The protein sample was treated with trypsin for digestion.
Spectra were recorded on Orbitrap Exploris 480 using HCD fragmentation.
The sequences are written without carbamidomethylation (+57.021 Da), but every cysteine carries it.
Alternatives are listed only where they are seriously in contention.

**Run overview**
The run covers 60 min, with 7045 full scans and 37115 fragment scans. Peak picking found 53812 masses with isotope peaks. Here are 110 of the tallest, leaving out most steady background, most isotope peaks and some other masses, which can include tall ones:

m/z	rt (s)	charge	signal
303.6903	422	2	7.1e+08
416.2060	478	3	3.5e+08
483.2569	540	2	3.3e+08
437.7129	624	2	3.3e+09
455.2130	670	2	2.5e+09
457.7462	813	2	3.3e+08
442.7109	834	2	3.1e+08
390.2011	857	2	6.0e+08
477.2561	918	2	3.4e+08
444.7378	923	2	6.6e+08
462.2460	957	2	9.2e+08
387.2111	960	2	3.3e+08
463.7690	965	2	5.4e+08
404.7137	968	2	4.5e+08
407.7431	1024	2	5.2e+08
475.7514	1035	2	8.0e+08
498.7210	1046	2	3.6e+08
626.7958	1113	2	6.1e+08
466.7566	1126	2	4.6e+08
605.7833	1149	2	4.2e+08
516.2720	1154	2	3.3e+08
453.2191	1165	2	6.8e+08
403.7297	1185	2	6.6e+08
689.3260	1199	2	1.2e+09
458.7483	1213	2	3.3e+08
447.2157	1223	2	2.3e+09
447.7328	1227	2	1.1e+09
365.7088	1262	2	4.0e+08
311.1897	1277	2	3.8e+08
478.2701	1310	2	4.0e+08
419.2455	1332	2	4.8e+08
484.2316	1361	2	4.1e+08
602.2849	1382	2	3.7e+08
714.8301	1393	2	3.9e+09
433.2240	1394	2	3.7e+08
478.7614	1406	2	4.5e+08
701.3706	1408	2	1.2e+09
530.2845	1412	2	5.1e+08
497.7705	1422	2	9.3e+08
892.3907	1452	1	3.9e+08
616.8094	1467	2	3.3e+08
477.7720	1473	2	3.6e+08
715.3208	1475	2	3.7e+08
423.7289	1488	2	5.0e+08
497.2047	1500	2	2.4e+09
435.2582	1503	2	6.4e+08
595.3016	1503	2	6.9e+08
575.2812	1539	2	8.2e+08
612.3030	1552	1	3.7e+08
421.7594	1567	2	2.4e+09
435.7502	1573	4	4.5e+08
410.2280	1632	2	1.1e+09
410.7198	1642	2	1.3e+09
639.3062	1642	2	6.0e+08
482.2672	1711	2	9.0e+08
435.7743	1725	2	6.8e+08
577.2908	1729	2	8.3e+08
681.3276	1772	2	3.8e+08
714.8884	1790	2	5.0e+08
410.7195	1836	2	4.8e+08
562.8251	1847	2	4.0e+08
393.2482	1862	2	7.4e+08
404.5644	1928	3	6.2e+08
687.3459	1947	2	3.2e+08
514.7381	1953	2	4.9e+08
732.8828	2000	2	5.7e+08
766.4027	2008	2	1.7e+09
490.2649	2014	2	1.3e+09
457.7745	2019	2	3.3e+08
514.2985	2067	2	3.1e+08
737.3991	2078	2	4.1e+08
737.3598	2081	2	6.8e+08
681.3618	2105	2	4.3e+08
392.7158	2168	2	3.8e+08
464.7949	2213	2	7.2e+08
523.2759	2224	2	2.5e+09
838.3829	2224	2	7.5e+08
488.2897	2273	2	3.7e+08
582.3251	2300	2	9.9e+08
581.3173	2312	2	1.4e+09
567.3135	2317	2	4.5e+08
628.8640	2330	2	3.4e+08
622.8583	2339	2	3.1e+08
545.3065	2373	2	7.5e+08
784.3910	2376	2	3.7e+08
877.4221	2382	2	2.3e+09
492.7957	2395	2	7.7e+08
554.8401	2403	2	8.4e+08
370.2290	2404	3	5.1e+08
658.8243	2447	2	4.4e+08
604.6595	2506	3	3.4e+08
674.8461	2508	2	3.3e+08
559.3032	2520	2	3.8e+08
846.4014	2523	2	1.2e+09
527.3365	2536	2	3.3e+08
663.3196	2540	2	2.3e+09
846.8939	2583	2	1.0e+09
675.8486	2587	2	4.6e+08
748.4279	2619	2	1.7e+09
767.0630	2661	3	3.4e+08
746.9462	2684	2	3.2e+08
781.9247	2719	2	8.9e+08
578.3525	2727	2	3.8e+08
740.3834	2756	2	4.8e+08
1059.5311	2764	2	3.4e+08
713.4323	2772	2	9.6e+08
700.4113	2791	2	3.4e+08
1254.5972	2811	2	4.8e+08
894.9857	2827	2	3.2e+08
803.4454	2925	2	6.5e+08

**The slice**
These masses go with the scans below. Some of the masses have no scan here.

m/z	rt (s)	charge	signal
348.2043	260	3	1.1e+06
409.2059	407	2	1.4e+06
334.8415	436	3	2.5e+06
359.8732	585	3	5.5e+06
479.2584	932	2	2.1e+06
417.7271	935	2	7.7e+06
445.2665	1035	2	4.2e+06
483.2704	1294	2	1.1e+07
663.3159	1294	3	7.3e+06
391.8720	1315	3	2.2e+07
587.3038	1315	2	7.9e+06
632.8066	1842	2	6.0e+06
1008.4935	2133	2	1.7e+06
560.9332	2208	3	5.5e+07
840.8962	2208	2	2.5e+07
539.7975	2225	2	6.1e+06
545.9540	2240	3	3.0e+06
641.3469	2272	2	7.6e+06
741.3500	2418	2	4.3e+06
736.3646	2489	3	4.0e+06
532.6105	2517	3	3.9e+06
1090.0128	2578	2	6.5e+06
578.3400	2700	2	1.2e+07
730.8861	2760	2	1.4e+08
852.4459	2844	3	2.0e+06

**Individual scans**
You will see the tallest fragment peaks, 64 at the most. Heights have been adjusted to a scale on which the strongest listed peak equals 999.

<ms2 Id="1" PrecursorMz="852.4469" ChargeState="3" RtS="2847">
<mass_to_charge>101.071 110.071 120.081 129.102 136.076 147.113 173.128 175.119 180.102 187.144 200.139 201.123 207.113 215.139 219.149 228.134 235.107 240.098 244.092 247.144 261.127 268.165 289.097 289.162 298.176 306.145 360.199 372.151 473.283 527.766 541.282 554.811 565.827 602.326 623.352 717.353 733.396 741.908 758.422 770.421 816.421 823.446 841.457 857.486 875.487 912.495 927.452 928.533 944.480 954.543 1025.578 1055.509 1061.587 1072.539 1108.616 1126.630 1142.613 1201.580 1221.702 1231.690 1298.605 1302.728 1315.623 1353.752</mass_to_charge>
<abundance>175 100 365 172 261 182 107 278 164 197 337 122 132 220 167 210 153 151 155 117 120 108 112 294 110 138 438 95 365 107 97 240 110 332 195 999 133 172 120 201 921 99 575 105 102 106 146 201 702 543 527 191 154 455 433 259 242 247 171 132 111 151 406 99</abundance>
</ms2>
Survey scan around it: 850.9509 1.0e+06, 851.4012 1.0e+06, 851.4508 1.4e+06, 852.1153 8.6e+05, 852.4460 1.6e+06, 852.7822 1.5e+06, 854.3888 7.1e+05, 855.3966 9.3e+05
Annotated peaks: 101.071: Imm-Q; 110.071: Imm-H; 120.081: Imm-F; 173.128: IS-CO internal; 175.119: y1; 187.144: a2; 200.139: LN-CO internal; 201.123: IS internal; 215.139: b2; 228.134: LN internal; 244.092: NE internal; 289.162: y2; 360.199: y3; 372.151: NEQ internal; 473.283: y4; 527.766: y9-H2O++; 554.811: b11-H2O++; 602.326: y5; 623.352: b6; 717.353: y6; 741.908: b14++; 770.421: b7; 816.421: y7; 823.446: b8-H2O; 841.457: b8; 927.452: y8-NH3; 944.480: y8; 954.543: b9; 1025.578: b10; 1055.509: y9-NH3; 1072.539: y9; 1108.616: b11-H2O; 1126.630: b11; 1201.580: y10; 1221.702: b12-H2O; 1298.605: y11-NH3; 1315.623: y11; 1353.752: b13
Top hit: LTISHAFALATLNEQQVDELANR isolated at M+1 0.99

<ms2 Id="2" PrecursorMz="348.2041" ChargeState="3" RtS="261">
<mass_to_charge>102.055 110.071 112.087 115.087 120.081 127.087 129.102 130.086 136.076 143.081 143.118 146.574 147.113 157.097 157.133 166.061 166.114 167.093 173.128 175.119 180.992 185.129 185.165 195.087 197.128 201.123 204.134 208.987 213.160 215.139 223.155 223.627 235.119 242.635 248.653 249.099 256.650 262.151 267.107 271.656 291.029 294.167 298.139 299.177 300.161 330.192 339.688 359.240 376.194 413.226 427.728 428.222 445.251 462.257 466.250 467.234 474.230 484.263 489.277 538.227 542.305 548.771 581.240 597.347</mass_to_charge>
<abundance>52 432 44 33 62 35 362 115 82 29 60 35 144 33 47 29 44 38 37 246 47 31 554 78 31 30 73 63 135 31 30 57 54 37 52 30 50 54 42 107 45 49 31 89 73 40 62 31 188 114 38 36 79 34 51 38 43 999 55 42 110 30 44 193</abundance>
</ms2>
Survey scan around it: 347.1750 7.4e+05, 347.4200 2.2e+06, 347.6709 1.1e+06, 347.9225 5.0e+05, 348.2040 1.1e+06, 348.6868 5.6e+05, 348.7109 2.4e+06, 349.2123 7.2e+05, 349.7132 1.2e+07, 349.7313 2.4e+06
Annotated peaks: 102.055: Imm-E; 112.087: Imm-R-NH3; 129.102: b2++; 175.119: y1; 262.151: y2; 376.194: y3; 489.277: y4
Top hit: KKPAEINSR 0.90

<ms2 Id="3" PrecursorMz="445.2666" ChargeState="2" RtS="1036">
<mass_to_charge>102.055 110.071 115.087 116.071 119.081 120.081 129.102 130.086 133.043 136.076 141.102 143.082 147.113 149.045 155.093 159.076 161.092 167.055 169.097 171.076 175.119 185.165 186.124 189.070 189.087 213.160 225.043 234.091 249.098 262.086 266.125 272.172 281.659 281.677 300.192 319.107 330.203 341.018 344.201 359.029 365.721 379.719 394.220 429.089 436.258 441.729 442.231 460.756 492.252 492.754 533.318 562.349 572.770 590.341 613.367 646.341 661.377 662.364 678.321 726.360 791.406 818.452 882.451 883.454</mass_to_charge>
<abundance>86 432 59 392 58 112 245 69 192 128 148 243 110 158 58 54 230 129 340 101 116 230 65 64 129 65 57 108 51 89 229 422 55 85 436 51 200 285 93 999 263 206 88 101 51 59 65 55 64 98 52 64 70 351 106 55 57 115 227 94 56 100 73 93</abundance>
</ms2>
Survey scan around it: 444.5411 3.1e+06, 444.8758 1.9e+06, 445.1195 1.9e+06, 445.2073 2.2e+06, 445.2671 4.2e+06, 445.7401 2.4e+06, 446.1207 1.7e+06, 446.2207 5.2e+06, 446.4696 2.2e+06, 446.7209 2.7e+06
Annotated peaks: 110.071: Imm-H; 249.098: b2-NH3; 266.125: b2; 300.192: y3; 344.201: b6++; 379.719: b7++; 394.220: b3; 436.258: prec-H2O++; 562.349: a5; 590.341: b5
Top hit: HQKPVPAL 0.95

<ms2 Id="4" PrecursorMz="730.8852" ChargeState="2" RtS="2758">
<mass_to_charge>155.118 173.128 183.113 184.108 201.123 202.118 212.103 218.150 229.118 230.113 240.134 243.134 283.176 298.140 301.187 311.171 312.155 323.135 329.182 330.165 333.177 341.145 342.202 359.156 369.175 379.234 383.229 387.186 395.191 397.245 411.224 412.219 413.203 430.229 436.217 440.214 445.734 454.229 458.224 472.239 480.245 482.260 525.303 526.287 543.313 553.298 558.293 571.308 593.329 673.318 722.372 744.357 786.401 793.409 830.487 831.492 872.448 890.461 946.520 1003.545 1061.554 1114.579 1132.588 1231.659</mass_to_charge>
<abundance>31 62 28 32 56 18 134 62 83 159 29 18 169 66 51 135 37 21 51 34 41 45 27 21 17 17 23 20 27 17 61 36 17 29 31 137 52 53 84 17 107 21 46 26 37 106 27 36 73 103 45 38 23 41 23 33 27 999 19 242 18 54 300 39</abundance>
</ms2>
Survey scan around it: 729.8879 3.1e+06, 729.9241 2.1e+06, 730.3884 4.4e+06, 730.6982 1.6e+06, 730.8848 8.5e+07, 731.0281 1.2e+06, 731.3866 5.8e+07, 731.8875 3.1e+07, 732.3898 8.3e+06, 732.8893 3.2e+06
Annotated peaks: 201.123: y2-NH3; 202.118: a3; 212.103: b3-H2O; 218.150: y2; 229.118: VE internal; 230.113: b3; 243.134: EL internal; 298.140: PAE internal; 301.187: a4; 311.171: b4-H2O; 312.155: TVE-H2O internal; 329.182: b4; 330.165: TVE internal; 333.177: y3; 342.202: VEL internal; 387.186: GTVE internal; 411.224: ELPA internal; 430.229: a5; 440.214: b5-H2O; 445.734: y8++; 458.224: b5; 480.245: y4; 543.313: a6; 553.298: b6-H2O; 558.293: PAEIF internal; 571.308: b6; 593.329: y5; 673.318: PAEIFD internal; 722.372: y6; 793.409: y7; 872.448: y8-H2O; 890.461: y8; 1003.545: y9; 1114.579: y10-H2O; 1132.588: y10; 1231.659: y11
Top hit: AGTVELPAEIFDAK 0.99

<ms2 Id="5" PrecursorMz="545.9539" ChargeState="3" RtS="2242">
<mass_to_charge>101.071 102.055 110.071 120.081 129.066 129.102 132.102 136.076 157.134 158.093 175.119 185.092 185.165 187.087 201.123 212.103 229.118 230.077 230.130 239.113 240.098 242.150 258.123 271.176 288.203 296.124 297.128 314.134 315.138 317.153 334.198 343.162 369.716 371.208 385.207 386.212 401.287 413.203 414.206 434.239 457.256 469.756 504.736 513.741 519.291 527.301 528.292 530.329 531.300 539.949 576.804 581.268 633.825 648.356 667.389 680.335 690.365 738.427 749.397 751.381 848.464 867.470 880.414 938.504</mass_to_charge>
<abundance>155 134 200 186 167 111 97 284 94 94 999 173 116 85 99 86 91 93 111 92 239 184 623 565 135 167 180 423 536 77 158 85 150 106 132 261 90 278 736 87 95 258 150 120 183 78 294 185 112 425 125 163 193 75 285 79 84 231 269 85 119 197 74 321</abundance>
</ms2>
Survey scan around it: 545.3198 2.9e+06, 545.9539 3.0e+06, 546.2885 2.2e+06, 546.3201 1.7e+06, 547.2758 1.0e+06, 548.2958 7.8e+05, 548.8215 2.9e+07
Annotated peaks: 101.071: a1; 102.055: Imm-E; 110.071: Imm-H; 158.093: y1-NH3; 175.119: y1; 230.077: ND internal; 239.113: b2-H2O; 240.098: b2-NH3; 242.150: QL internal; 271.176: y2-NH3; 288.203: y2; 334.198: y5++; 343.162: LND internal; 369.716: y6++; 401.287: y3; 434.239: y7++; 469.756: y8++; 519.291: y9++; 530.329: y4; 539.949: prec-H2O+++; 576.804: y10++; 581.268: b5-H2O; 633.825: y11++; 667.389: y5; 680.335: b6-H2O; 690.365: y12++; 738.427: y6; 867.470: y7; 880.414: b8-H2O; 938.504: y8
Top hit: QQLNDVAEAHELLR 0.99

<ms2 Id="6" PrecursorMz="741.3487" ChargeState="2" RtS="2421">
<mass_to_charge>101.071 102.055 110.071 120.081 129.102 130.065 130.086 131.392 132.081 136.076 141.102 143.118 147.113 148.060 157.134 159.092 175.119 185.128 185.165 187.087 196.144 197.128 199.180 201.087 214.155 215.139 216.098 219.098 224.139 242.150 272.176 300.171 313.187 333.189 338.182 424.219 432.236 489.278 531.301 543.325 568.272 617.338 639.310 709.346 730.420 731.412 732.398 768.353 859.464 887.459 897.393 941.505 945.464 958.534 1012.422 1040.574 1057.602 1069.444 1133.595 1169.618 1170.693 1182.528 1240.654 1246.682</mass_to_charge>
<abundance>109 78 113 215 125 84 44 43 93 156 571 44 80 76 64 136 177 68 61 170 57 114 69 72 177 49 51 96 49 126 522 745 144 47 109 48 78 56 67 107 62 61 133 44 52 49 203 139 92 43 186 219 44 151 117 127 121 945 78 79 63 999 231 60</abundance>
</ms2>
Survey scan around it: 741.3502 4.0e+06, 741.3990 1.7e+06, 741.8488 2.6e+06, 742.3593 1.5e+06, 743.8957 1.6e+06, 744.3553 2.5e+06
Annotated peaks: 102.055: Imm-E; 136.076: Imm-Y; 159.092: Imm-W; 175.119: y1; 201.087: EA internal; 272.176: a2; 300.171: b2; 338.182: y2; 568.272: y4; 639.310: y5; 768.353: y6; 897.393: y7; 1012.422: y8; 1069.444: y9; 1182.528: y10
Top hit: LWLGDEEATEYR 0.99

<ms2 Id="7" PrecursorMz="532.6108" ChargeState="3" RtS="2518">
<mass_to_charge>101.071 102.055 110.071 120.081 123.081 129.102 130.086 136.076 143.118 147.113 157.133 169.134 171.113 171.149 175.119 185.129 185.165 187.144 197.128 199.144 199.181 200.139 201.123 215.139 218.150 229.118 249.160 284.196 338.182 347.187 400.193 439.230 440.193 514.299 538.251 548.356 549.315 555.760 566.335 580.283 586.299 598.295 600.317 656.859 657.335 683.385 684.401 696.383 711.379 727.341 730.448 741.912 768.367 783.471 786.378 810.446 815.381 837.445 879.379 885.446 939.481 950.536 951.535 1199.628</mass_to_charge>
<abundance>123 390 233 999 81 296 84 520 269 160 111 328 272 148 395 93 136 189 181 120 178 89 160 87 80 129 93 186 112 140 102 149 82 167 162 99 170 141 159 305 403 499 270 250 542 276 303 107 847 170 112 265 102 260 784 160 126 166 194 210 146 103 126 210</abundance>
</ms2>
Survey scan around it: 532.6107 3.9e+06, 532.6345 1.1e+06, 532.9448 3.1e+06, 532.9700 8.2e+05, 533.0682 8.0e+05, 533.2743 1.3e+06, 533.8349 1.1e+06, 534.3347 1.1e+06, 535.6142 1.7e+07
Annotated peaks: 102.055: Imm-E; 120.081: Imm-F; 136.076: Imm-Y; 175.119: y1; 187.144: TL-CO internal; 197.128: TL-H2O internal; 201.123: VE-CO internal; 215.139: TL internal; 229.118: VE internal; 338.182: y2; 347.187: b7-H2O++; 400.193: b4; 439.230: y3; 580.283: b6-H2O; 586.299: y4; 598.295: b6; 657.335: y5; 683.385: a7; 711.379: b7; 768.367: y6-H2O; 786.378: y6; 810.446: b8; 885.446: y7; 939.481: b9
Top hit: RGEGPTLVEAFTYR 0.99

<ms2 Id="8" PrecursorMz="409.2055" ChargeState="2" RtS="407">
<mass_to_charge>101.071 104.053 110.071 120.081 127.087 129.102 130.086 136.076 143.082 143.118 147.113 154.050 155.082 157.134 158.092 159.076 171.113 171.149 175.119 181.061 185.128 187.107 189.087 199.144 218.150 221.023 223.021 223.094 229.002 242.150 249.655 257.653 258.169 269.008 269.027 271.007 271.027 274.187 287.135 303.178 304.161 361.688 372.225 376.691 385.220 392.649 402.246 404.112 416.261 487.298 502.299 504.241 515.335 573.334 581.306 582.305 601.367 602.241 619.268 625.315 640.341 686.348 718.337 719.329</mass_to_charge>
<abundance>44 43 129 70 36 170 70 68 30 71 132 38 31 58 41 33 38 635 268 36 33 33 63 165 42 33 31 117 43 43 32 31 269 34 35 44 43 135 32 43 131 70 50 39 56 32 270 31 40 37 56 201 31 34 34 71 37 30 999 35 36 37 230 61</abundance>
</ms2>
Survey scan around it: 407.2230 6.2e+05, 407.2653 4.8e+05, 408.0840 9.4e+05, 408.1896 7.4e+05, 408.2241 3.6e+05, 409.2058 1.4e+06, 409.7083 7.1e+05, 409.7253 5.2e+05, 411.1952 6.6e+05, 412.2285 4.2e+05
Annotated peaks: 158.092: y1-NH3; 171.149: a2; 175.119: y1; 199.144: b2; 287.135: y2-NH3; 304.161: y2; 504.241: y4; 602.241: y5-NH3; 619.268: y5; 718.337: y6
Top hit: VVDAEER 0.99

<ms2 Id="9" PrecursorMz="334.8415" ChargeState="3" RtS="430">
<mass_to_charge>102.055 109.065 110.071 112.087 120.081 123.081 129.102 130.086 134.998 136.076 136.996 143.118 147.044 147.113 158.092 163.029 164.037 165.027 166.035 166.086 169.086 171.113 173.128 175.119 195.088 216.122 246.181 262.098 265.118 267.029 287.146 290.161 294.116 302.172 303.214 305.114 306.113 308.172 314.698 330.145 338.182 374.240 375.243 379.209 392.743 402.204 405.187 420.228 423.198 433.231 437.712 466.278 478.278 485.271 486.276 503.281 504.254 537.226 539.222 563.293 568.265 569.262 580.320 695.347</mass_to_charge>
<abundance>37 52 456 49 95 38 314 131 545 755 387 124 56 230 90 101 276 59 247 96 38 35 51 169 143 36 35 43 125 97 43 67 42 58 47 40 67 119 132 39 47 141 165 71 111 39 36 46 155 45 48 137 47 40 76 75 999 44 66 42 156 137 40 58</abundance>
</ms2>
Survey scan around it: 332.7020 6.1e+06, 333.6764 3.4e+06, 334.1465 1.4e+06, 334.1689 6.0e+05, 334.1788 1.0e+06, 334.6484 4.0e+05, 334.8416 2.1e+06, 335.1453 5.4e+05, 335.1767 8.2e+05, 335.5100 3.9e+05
Annotated peaks: no ion series assigned
Top hit: no confident match

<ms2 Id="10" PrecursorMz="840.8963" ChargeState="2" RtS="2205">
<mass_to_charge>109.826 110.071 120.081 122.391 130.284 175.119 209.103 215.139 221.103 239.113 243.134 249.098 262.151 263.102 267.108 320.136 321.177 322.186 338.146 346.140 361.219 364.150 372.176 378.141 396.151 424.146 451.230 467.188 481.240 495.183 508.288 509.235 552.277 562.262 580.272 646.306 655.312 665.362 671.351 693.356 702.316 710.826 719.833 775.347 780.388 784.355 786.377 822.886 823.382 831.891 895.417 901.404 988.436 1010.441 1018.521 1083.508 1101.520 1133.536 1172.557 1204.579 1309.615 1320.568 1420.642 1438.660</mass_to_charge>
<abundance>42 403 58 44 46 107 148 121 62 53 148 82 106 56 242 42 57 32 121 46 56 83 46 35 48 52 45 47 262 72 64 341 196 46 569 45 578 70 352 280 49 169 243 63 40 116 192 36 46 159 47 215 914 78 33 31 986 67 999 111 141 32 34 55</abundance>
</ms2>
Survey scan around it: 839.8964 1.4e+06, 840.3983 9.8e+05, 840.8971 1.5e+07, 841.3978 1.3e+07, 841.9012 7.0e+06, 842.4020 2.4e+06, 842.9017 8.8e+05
Annotated peaks: 110.071: Imm-H; 120.081: Imm-F; 175.119: y1; 209.103: HA internal; 215.139: a2; 239.113: EH-CO internal; 243.134: b2; 249.098: EH-H2O internal; 262.151: y2; 267.108: EH internal; 320.136: EHA-H2O internal; 322.186: HAL internal; 338.146: EHA internal; 361.219: y3; 372.176: b3; 378.141: EEH-H2O internal; 396.151: EEH internal; 451.230: EHAL internal; 467.188: EEHA internal; 481.240: a4; 508.288: y4; 509.235: b4; 552.277: a5; 562.262: b5-H2O; 580.272: b5; 646.306: y11-H2O++; 655.312: y11++; 665.362: a6; 671.351: y5; 693.356: b6; 710.826: y12-H2O++; 719.833: y12++; 775.347: y13-H2O++; 780.388: b7; 784.355: y13++; 786.377: y6; 831.891: prec-H2O++; 895.417: b8; 901.404: y7; 988.436: y8; 1010.441: b9; 1083.508: y9-H2O; 1101.520: y9; 1172.557: y10; 1309.615: y11; 1320.568: b11; 1420.642: y12-H2O; 1438.660: y12
Top hit: LEEHALSDDYFVSR 0.99

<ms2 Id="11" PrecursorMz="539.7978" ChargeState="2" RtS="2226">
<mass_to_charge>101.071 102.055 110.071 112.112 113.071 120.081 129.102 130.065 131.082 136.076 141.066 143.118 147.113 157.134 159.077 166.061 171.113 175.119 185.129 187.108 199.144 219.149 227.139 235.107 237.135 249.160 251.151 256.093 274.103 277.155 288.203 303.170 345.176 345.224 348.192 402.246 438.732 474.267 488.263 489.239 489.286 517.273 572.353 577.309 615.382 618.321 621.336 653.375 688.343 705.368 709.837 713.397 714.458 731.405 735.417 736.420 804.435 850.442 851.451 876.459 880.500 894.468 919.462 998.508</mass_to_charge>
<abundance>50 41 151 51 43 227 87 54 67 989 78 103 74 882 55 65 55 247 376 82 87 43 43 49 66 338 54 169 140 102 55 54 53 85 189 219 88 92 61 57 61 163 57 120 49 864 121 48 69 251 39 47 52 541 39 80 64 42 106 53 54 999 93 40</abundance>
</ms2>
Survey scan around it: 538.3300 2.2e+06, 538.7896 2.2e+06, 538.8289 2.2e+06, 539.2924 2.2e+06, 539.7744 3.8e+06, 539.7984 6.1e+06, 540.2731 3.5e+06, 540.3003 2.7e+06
Annotated peaks: 136.076: Imm-Y; 157.134: a2; 175.119: y1; 185.129: b2; 249.160: IY-CO internal; 277.155: IY internal; 348.192: b3; 402.246: y3; 438.732: y7-H2O++; 517.273: y4; 618.321: y5; 713.397: y6-H2O; 731.405: y6; 876.459: y7-H2O; 894.468: y7
Top hit: AIYLTDLNR 0.99

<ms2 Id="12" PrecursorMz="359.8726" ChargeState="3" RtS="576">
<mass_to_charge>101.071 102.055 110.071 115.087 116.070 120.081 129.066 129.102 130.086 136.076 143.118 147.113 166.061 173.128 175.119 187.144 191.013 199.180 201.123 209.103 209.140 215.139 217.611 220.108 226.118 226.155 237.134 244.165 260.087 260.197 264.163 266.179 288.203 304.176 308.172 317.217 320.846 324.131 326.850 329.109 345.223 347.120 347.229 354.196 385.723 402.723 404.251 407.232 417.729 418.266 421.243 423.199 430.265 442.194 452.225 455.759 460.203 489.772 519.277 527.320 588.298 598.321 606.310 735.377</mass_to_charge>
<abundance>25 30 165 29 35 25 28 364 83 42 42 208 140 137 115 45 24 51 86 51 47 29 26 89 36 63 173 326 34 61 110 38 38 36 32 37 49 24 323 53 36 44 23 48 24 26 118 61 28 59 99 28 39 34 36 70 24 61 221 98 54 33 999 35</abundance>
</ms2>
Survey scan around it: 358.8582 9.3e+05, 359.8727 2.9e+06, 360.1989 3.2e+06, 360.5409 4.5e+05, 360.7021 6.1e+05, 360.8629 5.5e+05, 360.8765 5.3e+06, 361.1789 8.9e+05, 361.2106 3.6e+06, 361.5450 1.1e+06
Annotated peaks: 110.071: Imm-H; 129.102: y1-H2O; 130.086: y1-NH3; 147.113: y1; 209.140: a2; 226.155: y2-H2O; 237.134: b2; 244.165: y2; 264.163: y5++; 308.172: b3; 324.131: HAD internal; 326.850: y9+++; 354.196: prec-NH3+++; 385.723: y7++; 417.729: b8++; 421.243: y8++; 423.199: b4; 430.265: y4; 452.225: HADK internal; 489.772: y9++; 527.320: y5; 735.377: b7
Top hit: VHADKPSVPK 0.99

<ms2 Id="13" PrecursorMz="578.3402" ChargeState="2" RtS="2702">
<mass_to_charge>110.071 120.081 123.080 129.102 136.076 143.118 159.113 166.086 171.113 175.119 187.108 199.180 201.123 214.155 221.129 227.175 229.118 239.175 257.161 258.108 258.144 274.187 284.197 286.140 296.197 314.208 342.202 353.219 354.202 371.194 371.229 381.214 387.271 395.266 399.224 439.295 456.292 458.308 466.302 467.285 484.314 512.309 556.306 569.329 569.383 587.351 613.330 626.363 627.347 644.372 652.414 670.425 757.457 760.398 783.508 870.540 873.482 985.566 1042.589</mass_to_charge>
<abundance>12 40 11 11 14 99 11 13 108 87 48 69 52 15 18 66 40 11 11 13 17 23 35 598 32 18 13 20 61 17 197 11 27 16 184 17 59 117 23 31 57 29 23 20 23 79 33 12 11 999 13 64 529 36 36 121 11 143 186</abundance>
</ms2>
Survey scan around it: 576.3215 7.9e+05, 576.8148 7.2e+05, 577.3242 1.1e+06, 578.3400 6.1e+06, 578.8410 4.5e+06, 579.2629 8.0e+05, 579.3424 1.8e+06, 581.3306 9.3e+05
Annotated peaks: 143.118: a2; 171.113: b2; 175.119: y1; 199.180: LL-CO internal; 201.123: DL-CO internal; 227.175: LL internal; 229.118: DL internal; 257.161: y2-NH3; 258.108: GEA internal; 258.144: a3; 274.187: y2; 284.197: LLG internal; 286.140: b3; 342.202: DLL internal; 371.194: LGEA internal; 371.229: a4; 381.214: b4-H2O; 387.271: y3; 399.224: b4; 458.308: y4; 484.314: a5; 512.309: b5; 569.329: b6; 587.351: y5; 626.363: y6-H2O; 627.347: y6-NH3; 644.372: y6; 757.457: y7; 870.540: y8; 985.566: y9; 1042.589: y10
Top hit: LGDLLGEALVR 0.99

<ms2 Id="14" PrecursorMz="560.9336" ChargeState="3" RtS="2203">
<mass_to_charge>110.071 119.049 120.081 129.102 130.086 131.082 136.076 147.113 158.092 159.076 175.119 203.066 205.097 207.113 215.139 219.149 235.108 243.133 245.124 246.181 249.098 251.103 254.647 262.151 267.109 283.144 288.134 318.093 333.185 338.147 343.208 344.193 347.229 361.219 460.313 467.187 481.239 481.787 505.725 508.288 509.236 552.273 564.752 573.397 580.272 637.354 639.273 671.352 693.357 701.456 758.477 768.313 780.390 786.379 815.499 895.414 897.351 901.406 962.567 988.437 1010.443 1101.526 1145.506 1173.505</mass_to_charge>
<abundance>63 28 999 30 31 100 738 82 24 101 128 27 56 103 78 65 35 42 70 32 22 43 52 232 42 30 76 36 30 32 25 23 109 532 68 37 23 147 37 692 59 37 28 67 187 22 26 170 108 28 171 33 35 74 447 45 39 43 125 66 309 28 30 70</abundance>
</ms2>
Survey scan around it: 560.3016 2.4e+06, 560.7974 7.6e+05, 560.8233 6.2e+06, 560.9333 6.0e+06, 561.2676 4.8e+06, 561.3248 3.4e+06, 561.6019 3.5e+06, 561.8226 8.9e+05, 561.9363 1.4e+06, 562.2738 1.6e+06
The same neutral mass as scan 10, at another charge and at about the same time. Recurring here: that scan's y2, y3, y4, y5, y6, y7, y8 and y9.
Annotated peaks: 110.071: Imm-H; 120.081: Imm-F; 136.076: Imm-Y; 158.092: y1-NH3; 175.119: y1; 203.066: SD internal; 215.139: a2; 243.133: b2; 245.124: y2-NH3; 249.098: EH-H2O internal; 254.647: y4++; 262.151: y2; 267.109: EH internal; 318.093: SDD internal; 338.147: EHA internal; 343.208: y3-H2O; 344.193: y3-NH3; 361.219: y3; 467.187: EEHA internal; 481.239: a4; 505.725: b9++; 508.288: y4; 509.236: b4; 580.272: b5; 671.352: y5; 693.357: b6; 780.390: b7; 786.379: y6; 895.414: b8; 901.406: y7; 988.437: y8; 1010.443: b9; 1101.526: y9; 1145.506: a10; 1173.505: b10
Top hit: LEEHALSDDYFVSR 0.99

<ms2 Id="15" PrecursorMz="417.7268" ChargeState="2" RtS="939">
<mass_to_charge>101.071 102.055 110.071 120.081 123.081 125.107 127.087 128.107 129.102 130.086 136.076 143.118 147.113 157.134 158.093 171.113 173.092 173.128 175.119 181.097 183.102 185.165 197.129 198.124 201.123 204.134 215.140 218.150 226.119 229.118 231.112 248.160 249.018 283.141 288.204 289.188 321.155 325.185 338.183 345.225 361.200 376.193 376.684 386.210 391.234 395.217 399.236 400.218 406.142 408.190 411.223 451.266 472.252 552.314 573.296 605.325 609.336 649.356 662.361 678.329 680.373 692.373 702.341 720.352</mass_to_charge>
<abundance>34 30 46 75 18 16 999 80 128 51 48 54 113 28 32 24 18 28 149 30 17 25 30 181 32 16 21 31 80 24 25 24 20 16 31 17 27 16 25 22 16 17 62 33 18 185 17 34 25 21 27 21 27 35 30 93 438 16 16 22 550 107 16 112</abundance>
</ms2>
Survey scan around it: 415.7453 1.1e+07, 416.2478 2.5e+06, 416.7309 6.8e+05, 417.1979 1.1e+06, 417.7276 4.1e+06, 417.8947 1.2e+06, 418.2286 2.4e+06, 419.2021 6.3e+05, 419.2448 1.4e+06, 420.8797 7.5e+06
Annotated peaks: 136.076: Imm-Y; 158.093: y1-NH3; 173.092: b2; 175.119: y1; 288.204: y2; 451.266: y3; 662.361: y5
Top hit: ATNPYLR 0.30; TAPNYLR 0.25; another sequence or form 0.45
More than one sequence is compatible with the scan.

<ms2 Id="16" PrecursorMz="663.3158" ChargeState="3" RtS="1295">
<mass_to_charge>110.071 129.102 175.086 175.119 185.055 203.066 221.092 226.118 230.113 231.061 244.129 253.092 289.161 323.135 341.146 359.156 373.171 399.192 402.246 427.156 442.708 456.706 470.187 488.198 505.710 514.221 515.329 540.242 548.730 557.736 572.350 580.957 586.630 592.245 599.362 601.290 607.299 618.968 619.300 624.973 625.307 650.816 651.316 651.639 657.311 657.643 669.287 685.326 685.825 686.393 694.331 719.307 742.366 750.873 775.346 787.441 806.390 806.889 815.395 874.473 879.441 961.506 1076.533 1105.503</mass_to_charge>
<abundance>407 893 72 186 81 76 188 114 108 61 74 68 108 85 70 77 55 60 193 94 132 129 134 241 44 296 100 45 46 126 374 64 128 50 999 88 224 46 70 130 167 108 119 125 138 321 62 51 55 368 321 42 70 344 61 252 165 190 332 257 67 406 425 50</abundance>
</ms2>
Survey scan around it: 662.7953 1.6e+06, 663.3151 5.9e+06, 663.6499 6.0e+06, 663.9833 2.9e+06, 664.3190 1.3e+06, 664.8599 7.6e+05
Annotated peaks: 110.071: Imm-H; 175.119: y1; 203.066: a2; 231.061: b2; 244.129: DK internal; 253.092: HD internal; 289.161: y2; 341.146: b3-H2O; 359.156: b3; 373.171: DKE internal; 402.246: y3; 427.156: SSHD internal; 456.706: b8++; 470.187: b4-H2O; 488.198: b4; 505.710: b9-NH3++; 514.221: b9++; 515.329: y4; 548.730: b10-H2O++; 557.736: b10++; 572.350: y5; 586.630: y16+++; 592.245: b11-H2O++; 607.299: y11++; 624.973: y17+++; 625.307: y17+++ iso1; 650.816: y12++; 651.316: y12++ iso1; 657.311: prec-H2O+++; 657.643: prec-NH3+++; 685.326: y13-H2O++; 685.825: y13-H2O++ iso1; 686.393: y6; 694.331: y13++; 742.366: y14-NH3++; 750.873: y14++; 775.346: b7; 787.441: y7; 806.390: y15-H2O++; 806.889: y15-H2O++ iso1; 815.395: y15++; 874.473: y8; 879.441: y16++; 961.506: y9; 1076.533: y10
Top hit: DDKEISSHDSSTNGLINR 0.99

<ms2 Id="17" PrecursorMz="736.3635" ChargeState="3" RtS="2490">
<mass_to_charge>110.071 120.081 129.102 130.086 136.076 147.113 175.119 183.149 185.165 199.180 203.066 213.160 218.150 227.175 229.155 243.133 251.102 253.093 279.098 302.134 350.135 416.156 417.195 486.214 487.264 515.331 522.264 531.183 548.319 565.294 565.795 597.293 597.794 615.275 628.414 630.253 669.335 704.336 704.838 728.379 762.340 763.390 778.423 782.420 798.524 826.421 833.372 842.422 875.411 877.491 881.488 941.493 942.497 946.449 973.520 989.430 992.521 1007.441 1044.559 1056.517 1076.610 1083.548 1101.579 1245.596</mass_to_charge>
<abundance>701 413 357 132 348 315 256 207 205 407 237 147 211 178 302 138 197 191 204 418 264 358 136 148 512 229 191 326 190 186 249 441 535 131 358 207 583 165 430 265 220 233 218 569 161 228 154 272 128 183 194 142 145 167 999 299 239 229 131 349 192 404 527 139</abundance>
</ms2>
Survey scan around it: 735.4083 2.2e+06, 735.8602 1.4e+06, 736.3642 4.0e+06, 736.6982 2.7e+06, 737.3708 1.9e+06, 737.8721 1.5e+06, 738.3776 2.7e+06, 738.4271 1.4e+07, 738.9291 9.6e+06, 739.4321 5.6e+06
Annotated peaks: 120.081: Imm-F; 129.102: y1-H2O; 130.086: y1-NH3; 147.113: y1; 218.150: y2; 417.195: b8++; 487.264: y9++; 615.275: b6; 762.340: b7; 763.390: y7; 833.372: b8; 973.520: y9; 989.430: b10-H2O; 1007.441: b10; 1044.559: y10; 1101.579: y11
Top hit: KNAEGDFASSVGAPLDTLDTAK 0.90

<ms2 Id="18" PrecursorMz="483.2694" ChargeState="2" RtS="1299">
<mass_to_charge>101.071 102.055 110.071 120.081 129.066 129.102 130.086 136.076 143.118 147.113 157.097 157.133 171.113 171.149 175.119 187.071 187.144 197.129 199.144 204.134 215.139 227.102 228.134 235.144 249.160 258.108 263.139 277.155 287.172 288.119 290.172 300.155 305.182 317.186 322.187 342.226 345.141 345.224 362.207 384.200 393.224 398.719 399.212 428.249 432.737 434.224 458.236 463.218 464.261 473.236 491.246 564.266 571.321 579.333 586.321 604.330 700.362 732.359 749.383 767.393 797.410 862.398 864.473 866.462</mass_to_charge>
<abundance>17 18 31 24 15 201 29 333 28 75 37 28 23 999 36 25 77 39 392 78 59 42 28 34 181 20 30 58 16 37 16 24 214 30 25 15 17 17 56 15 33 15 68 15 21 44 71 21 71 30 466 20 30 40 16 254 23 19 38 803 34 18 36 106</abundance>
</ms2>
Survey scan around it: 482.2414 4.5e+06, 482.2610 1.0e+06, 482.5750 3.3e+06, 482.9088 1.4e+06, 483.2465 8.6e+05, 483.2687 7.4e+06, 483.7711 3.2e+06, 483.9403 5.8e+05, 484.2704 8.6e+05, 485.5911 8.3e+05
Annotated peaks: 102.055: Imm-E; 129.102: y1-H2O; 130.086: y1-NH3; 136.076: Imm-Y; 143.118: IG-CO internal; 147.113: y1; 171.113: IG internal; 171.149: a2; 187.071: GE internal; 199.144: b2; 204.134: y2; 235.144: VY-CO internal; 249.160: YI-CO internal; 263.139: VY internal; 277.155: YI internal; 287.172: y3-H2O; 288.119: GET internal; 300.155: IGE internal; 305.182: y3; 345.141: GETG internal; 362.207: b3; 384.200: y7++; 434.224: y4; 463.218: YIGE internal; 473.236: y5-H2O; 491.246: y5; 586.321: y6-H2O; 604.330: y6; 749.383: y7-H2O; 767.393: y7; 866.462: y8
Top hit: VVYIGETGK 0.99

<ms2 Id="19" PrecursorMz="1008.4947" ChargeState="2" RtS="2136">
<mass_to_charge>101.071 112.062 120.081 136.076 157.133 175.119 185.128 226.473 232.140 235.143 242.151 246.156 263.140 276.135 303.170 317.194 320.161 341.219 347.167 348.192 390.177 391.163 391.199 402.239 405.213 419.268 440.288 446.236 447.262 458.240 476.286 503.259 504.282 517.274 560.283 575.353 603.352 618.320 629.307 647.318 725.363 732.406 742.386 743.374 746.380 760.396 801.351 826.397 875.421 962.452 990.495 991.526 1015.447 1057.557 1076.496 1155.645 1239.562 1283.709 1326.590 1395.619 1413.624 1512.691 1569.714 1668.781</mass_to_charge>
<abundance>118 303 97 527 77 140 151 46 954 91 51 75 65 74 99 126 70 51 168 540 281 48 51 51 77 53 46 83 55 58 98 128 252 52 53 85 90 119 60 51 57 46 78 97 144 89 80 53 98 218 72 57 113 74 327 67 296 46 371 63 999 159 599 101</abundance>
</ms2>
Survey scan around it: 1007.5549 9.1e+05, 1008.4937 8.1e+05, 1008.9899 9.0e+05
Annotated peaks: 101.071: Imm-Q; 136.076: Imm-Y; 157.133: a2; 175.119: y1; 185.128: b2; 235.143: YV-CO internal; 246.156: y2; 263.140: YV internal; 317.194: y3; 320.161: YVG internal; 348.192: b3; 419.268: a4; 446.236: y4; 447.262: b4; 476.286: a5; 504.282: b5; 517.274: y5; 575.353: a6; 603.352: b6; 618.320: y6; 746.380: y7; 875.421: y8; 962.452: y9; 1076.496: y10; 1239.562: y11; 1326.590: y12; 1395.619: y13-H2O; 1413.624: y13; 1512.691: y14; 1569.714: y15; 1668.781: y16
Top hit: ALYVGVSSYNSEQTAEAAR 0.90

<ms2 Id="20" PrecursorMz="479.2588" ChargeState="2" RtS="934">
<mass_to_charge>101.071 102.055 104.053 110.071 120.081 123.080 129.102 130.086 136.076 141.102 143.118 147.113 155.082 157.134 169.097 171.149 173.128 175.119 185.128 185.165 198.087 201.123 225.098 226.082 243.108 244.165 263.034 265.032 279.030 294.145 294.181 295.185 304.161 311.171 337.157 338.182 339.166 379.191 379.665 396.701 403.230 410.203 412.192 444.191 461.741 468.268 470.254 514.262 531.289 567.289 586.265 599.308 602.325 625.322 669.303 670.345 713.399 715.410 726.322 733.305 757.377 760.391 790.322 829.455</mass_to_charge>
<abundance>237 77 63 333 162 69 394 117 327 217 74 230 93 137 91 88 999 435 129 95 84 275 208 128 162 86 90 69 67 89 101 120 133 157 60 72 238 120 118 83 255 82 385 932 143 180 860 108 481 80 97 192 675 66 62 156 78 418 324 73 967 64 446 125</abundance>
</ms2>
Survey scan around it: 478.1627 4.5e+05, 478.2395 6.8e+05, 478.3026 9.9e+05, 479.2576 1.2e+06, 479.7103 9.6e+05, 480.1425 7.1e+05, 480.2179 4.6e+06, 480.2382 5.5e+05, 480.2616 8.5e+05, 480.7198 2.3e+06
Annotated peaks: 101.071: a1; 102.055: Imm-E; 175.119: y1; 225.098: b2-H2O; 226.082: b2-NH3; 243.108: b2; 304.161: y2; 338.182: b3-H2O; 339.166: b3-NH3; 403.230: y3; 410.203: b4-NH3; 470.254: prec-H2O++; 514.262: y4-NH3; 531.289: y4; 602.325: y5; 715.410: y6; 829.455: y7
Top hit: QNLAQVER 0.99

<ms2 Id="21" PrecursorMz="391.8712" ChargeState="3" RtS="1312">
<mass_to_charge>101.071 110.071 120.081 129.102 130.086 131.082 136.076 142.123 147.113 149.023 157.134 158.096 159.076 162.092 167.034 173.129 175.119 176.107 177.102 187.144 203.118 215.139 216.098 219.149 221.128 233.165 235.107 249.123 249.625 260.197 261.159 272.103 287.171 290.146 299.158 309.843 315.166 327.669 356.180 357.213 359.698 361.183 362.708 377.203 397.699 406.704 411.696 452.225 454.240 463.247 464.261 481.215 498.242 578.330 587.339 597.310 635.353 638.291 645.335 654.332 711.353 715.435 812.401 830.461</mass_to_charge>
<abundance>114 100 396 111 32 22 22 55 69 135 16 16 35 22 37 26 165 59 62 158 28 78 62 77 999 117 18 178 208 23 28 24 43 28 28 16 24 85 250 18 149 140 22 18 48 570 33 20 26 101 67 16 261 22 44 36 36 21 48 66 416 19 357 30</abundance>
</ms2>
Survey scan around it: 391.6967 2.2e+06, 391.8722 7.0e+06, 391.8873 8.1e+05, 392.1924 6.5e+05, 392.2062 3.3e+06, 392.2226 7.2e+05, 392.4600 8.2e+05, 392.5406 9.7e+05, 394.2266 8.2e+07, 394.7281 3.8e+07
Annotated peaks: 110.071: Imm-H; 120.081: Imm-F; 131.082: TG-CO internal; 159.076: TG internal; 175.119: y1; 187.144: IT-CO internal; 215.139: IT internal; 216.098: TGG internal; 221.128: a2; 233.165: FI-CO internal; 249.123: b2; 249.625: y4++; 261.159: FI internal; 290.146: y2; 299.158: y5++; 315.166: TGGV internal; 327.669: y6++; 356.180: y7++; 361.183: y3; 397.699: y8-H2O++; 406.704: y8++; 454.240: y9-H2O++; 481.215: y4-NH3; 498.242: y4; 597.310: y5; 654.332: y6; 711.353: y7; 812.401: y8
Top hit: TFITGGVHADR 0.99

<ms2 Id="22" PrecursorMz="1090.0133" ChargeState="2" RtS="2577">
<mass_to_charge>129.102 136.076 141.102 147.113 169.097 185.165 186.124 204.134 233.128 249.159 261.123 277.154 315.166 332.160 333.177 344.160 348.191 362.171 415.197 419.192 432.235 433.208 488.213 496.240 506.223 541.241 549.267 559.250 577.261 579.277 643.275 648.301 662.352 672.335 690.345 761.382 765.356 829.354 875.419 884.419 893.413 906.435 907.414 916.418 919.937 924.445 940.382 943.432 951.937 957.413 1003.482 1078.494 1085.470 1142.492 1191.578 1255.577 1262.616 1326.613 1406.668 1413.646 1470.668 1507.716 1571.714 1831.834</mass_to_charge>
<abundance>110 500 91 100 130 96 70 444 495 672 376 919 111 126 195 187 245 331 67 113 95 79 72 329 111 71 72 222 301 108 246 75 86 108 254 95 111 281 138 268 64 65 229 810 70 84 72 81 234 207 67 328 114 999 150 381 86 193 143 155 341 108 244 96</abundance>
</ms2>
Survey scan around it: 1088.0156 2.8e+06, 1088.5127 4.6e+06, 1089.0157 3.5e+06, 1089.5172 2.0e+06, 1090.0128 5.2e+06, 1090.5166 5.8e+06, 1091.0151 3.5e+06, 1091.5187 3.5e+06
Annotated peaks: 129.102: y1-H2O; 136.076: Imm-Y; 141.102: AP-CO internal; 147.113: y1; 169.097: AP internal; 186.124: y2-H2O; 204.134: y2; 233.128: PY-CO internal; 249.159: a2; 261.123: PY internal; 277.154: b2; 315.166: y3-H2O; 332.160: APY internal; 333.177: y3; 344.160: PYT-H2O internal; 348.191: b3; 362.171: PYT internal; 419.192: PYTG internal; 433.208: APYT internal; 496.240: y4; 506.223: PYTGS internal; 577.261: PYTGSA internal; 579.277: y5-CH4SO; 643.275: y5; 765.356: y6-CH4SO; 829.354: y6; 884.419: y16-CH4SO++; 893.413: y7-CH4SO; 906.435: b9-H2O; 907.414: y16-H2O++; 916.418: y16++; 919.937: y17-CH4SO++; 924.445: b9; 940.382: y7-NH3; 943.432: y17-NH3++; 951.937: y17++; 957.413: y7; 1078.494: y9-CH4SO; 1085.470: y8; 1142.492: y9; 1191.578: y10-CH4SO; 1255.577: y10; 1262.616: y11-CH4SO; 1326.613: y11; 1406.668: y13-CH4SO; 1413.646: y12; 1470.668: y13; 1507.716: y14-CH4SO; 1571.714: y14; 1831.834: y16
Top hit: YLAPYTGSAIGQQWM(ox)YEGK 0.99

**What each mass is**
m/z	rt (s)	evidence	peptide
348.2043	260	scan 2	KKPAEINSR
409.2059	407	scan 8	VVDAEER
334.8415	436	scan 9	unknown
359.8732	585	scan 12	VHADKPSVPK
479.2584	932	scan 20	QNLAQVER
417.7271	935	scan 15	ATNPYLR (only a guess)
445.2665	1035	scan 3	HQKPVPAL
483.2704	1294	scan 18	VVYIGETGK
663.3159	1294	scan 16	DDKEISSHDSSTNGLINR
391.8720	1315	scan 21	TFITGGVHADR
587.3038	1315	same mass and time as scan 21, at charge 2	TFITGGVHADR
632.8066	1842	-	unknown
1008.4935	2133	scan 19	ALYVGVSSYNSEQTAEAAR
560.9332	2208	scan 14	LEEHALSDDYFVSR
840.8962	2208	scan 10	LEEHALSDDYFVSR
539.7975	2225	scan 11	AIYLTDLNR
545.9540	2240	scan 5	QQLNDVAEAHELLR
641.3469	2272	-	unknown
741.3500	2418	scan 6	LWLGDEEATEYR
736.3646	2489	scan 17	KNAEGDFASSVGAPLDTLDTAK
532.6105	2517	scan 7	RGEGPTLVEAFTYR
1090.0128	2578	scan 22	YLAPYTGSAIGQQWM(ox)YEGK
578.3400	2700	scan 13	LGDLLGEALVR
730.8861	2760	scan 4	AGTVELPAEIFDAK
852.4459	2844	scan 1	LTISHAFALATLNEQQVDELANR isolated at M+1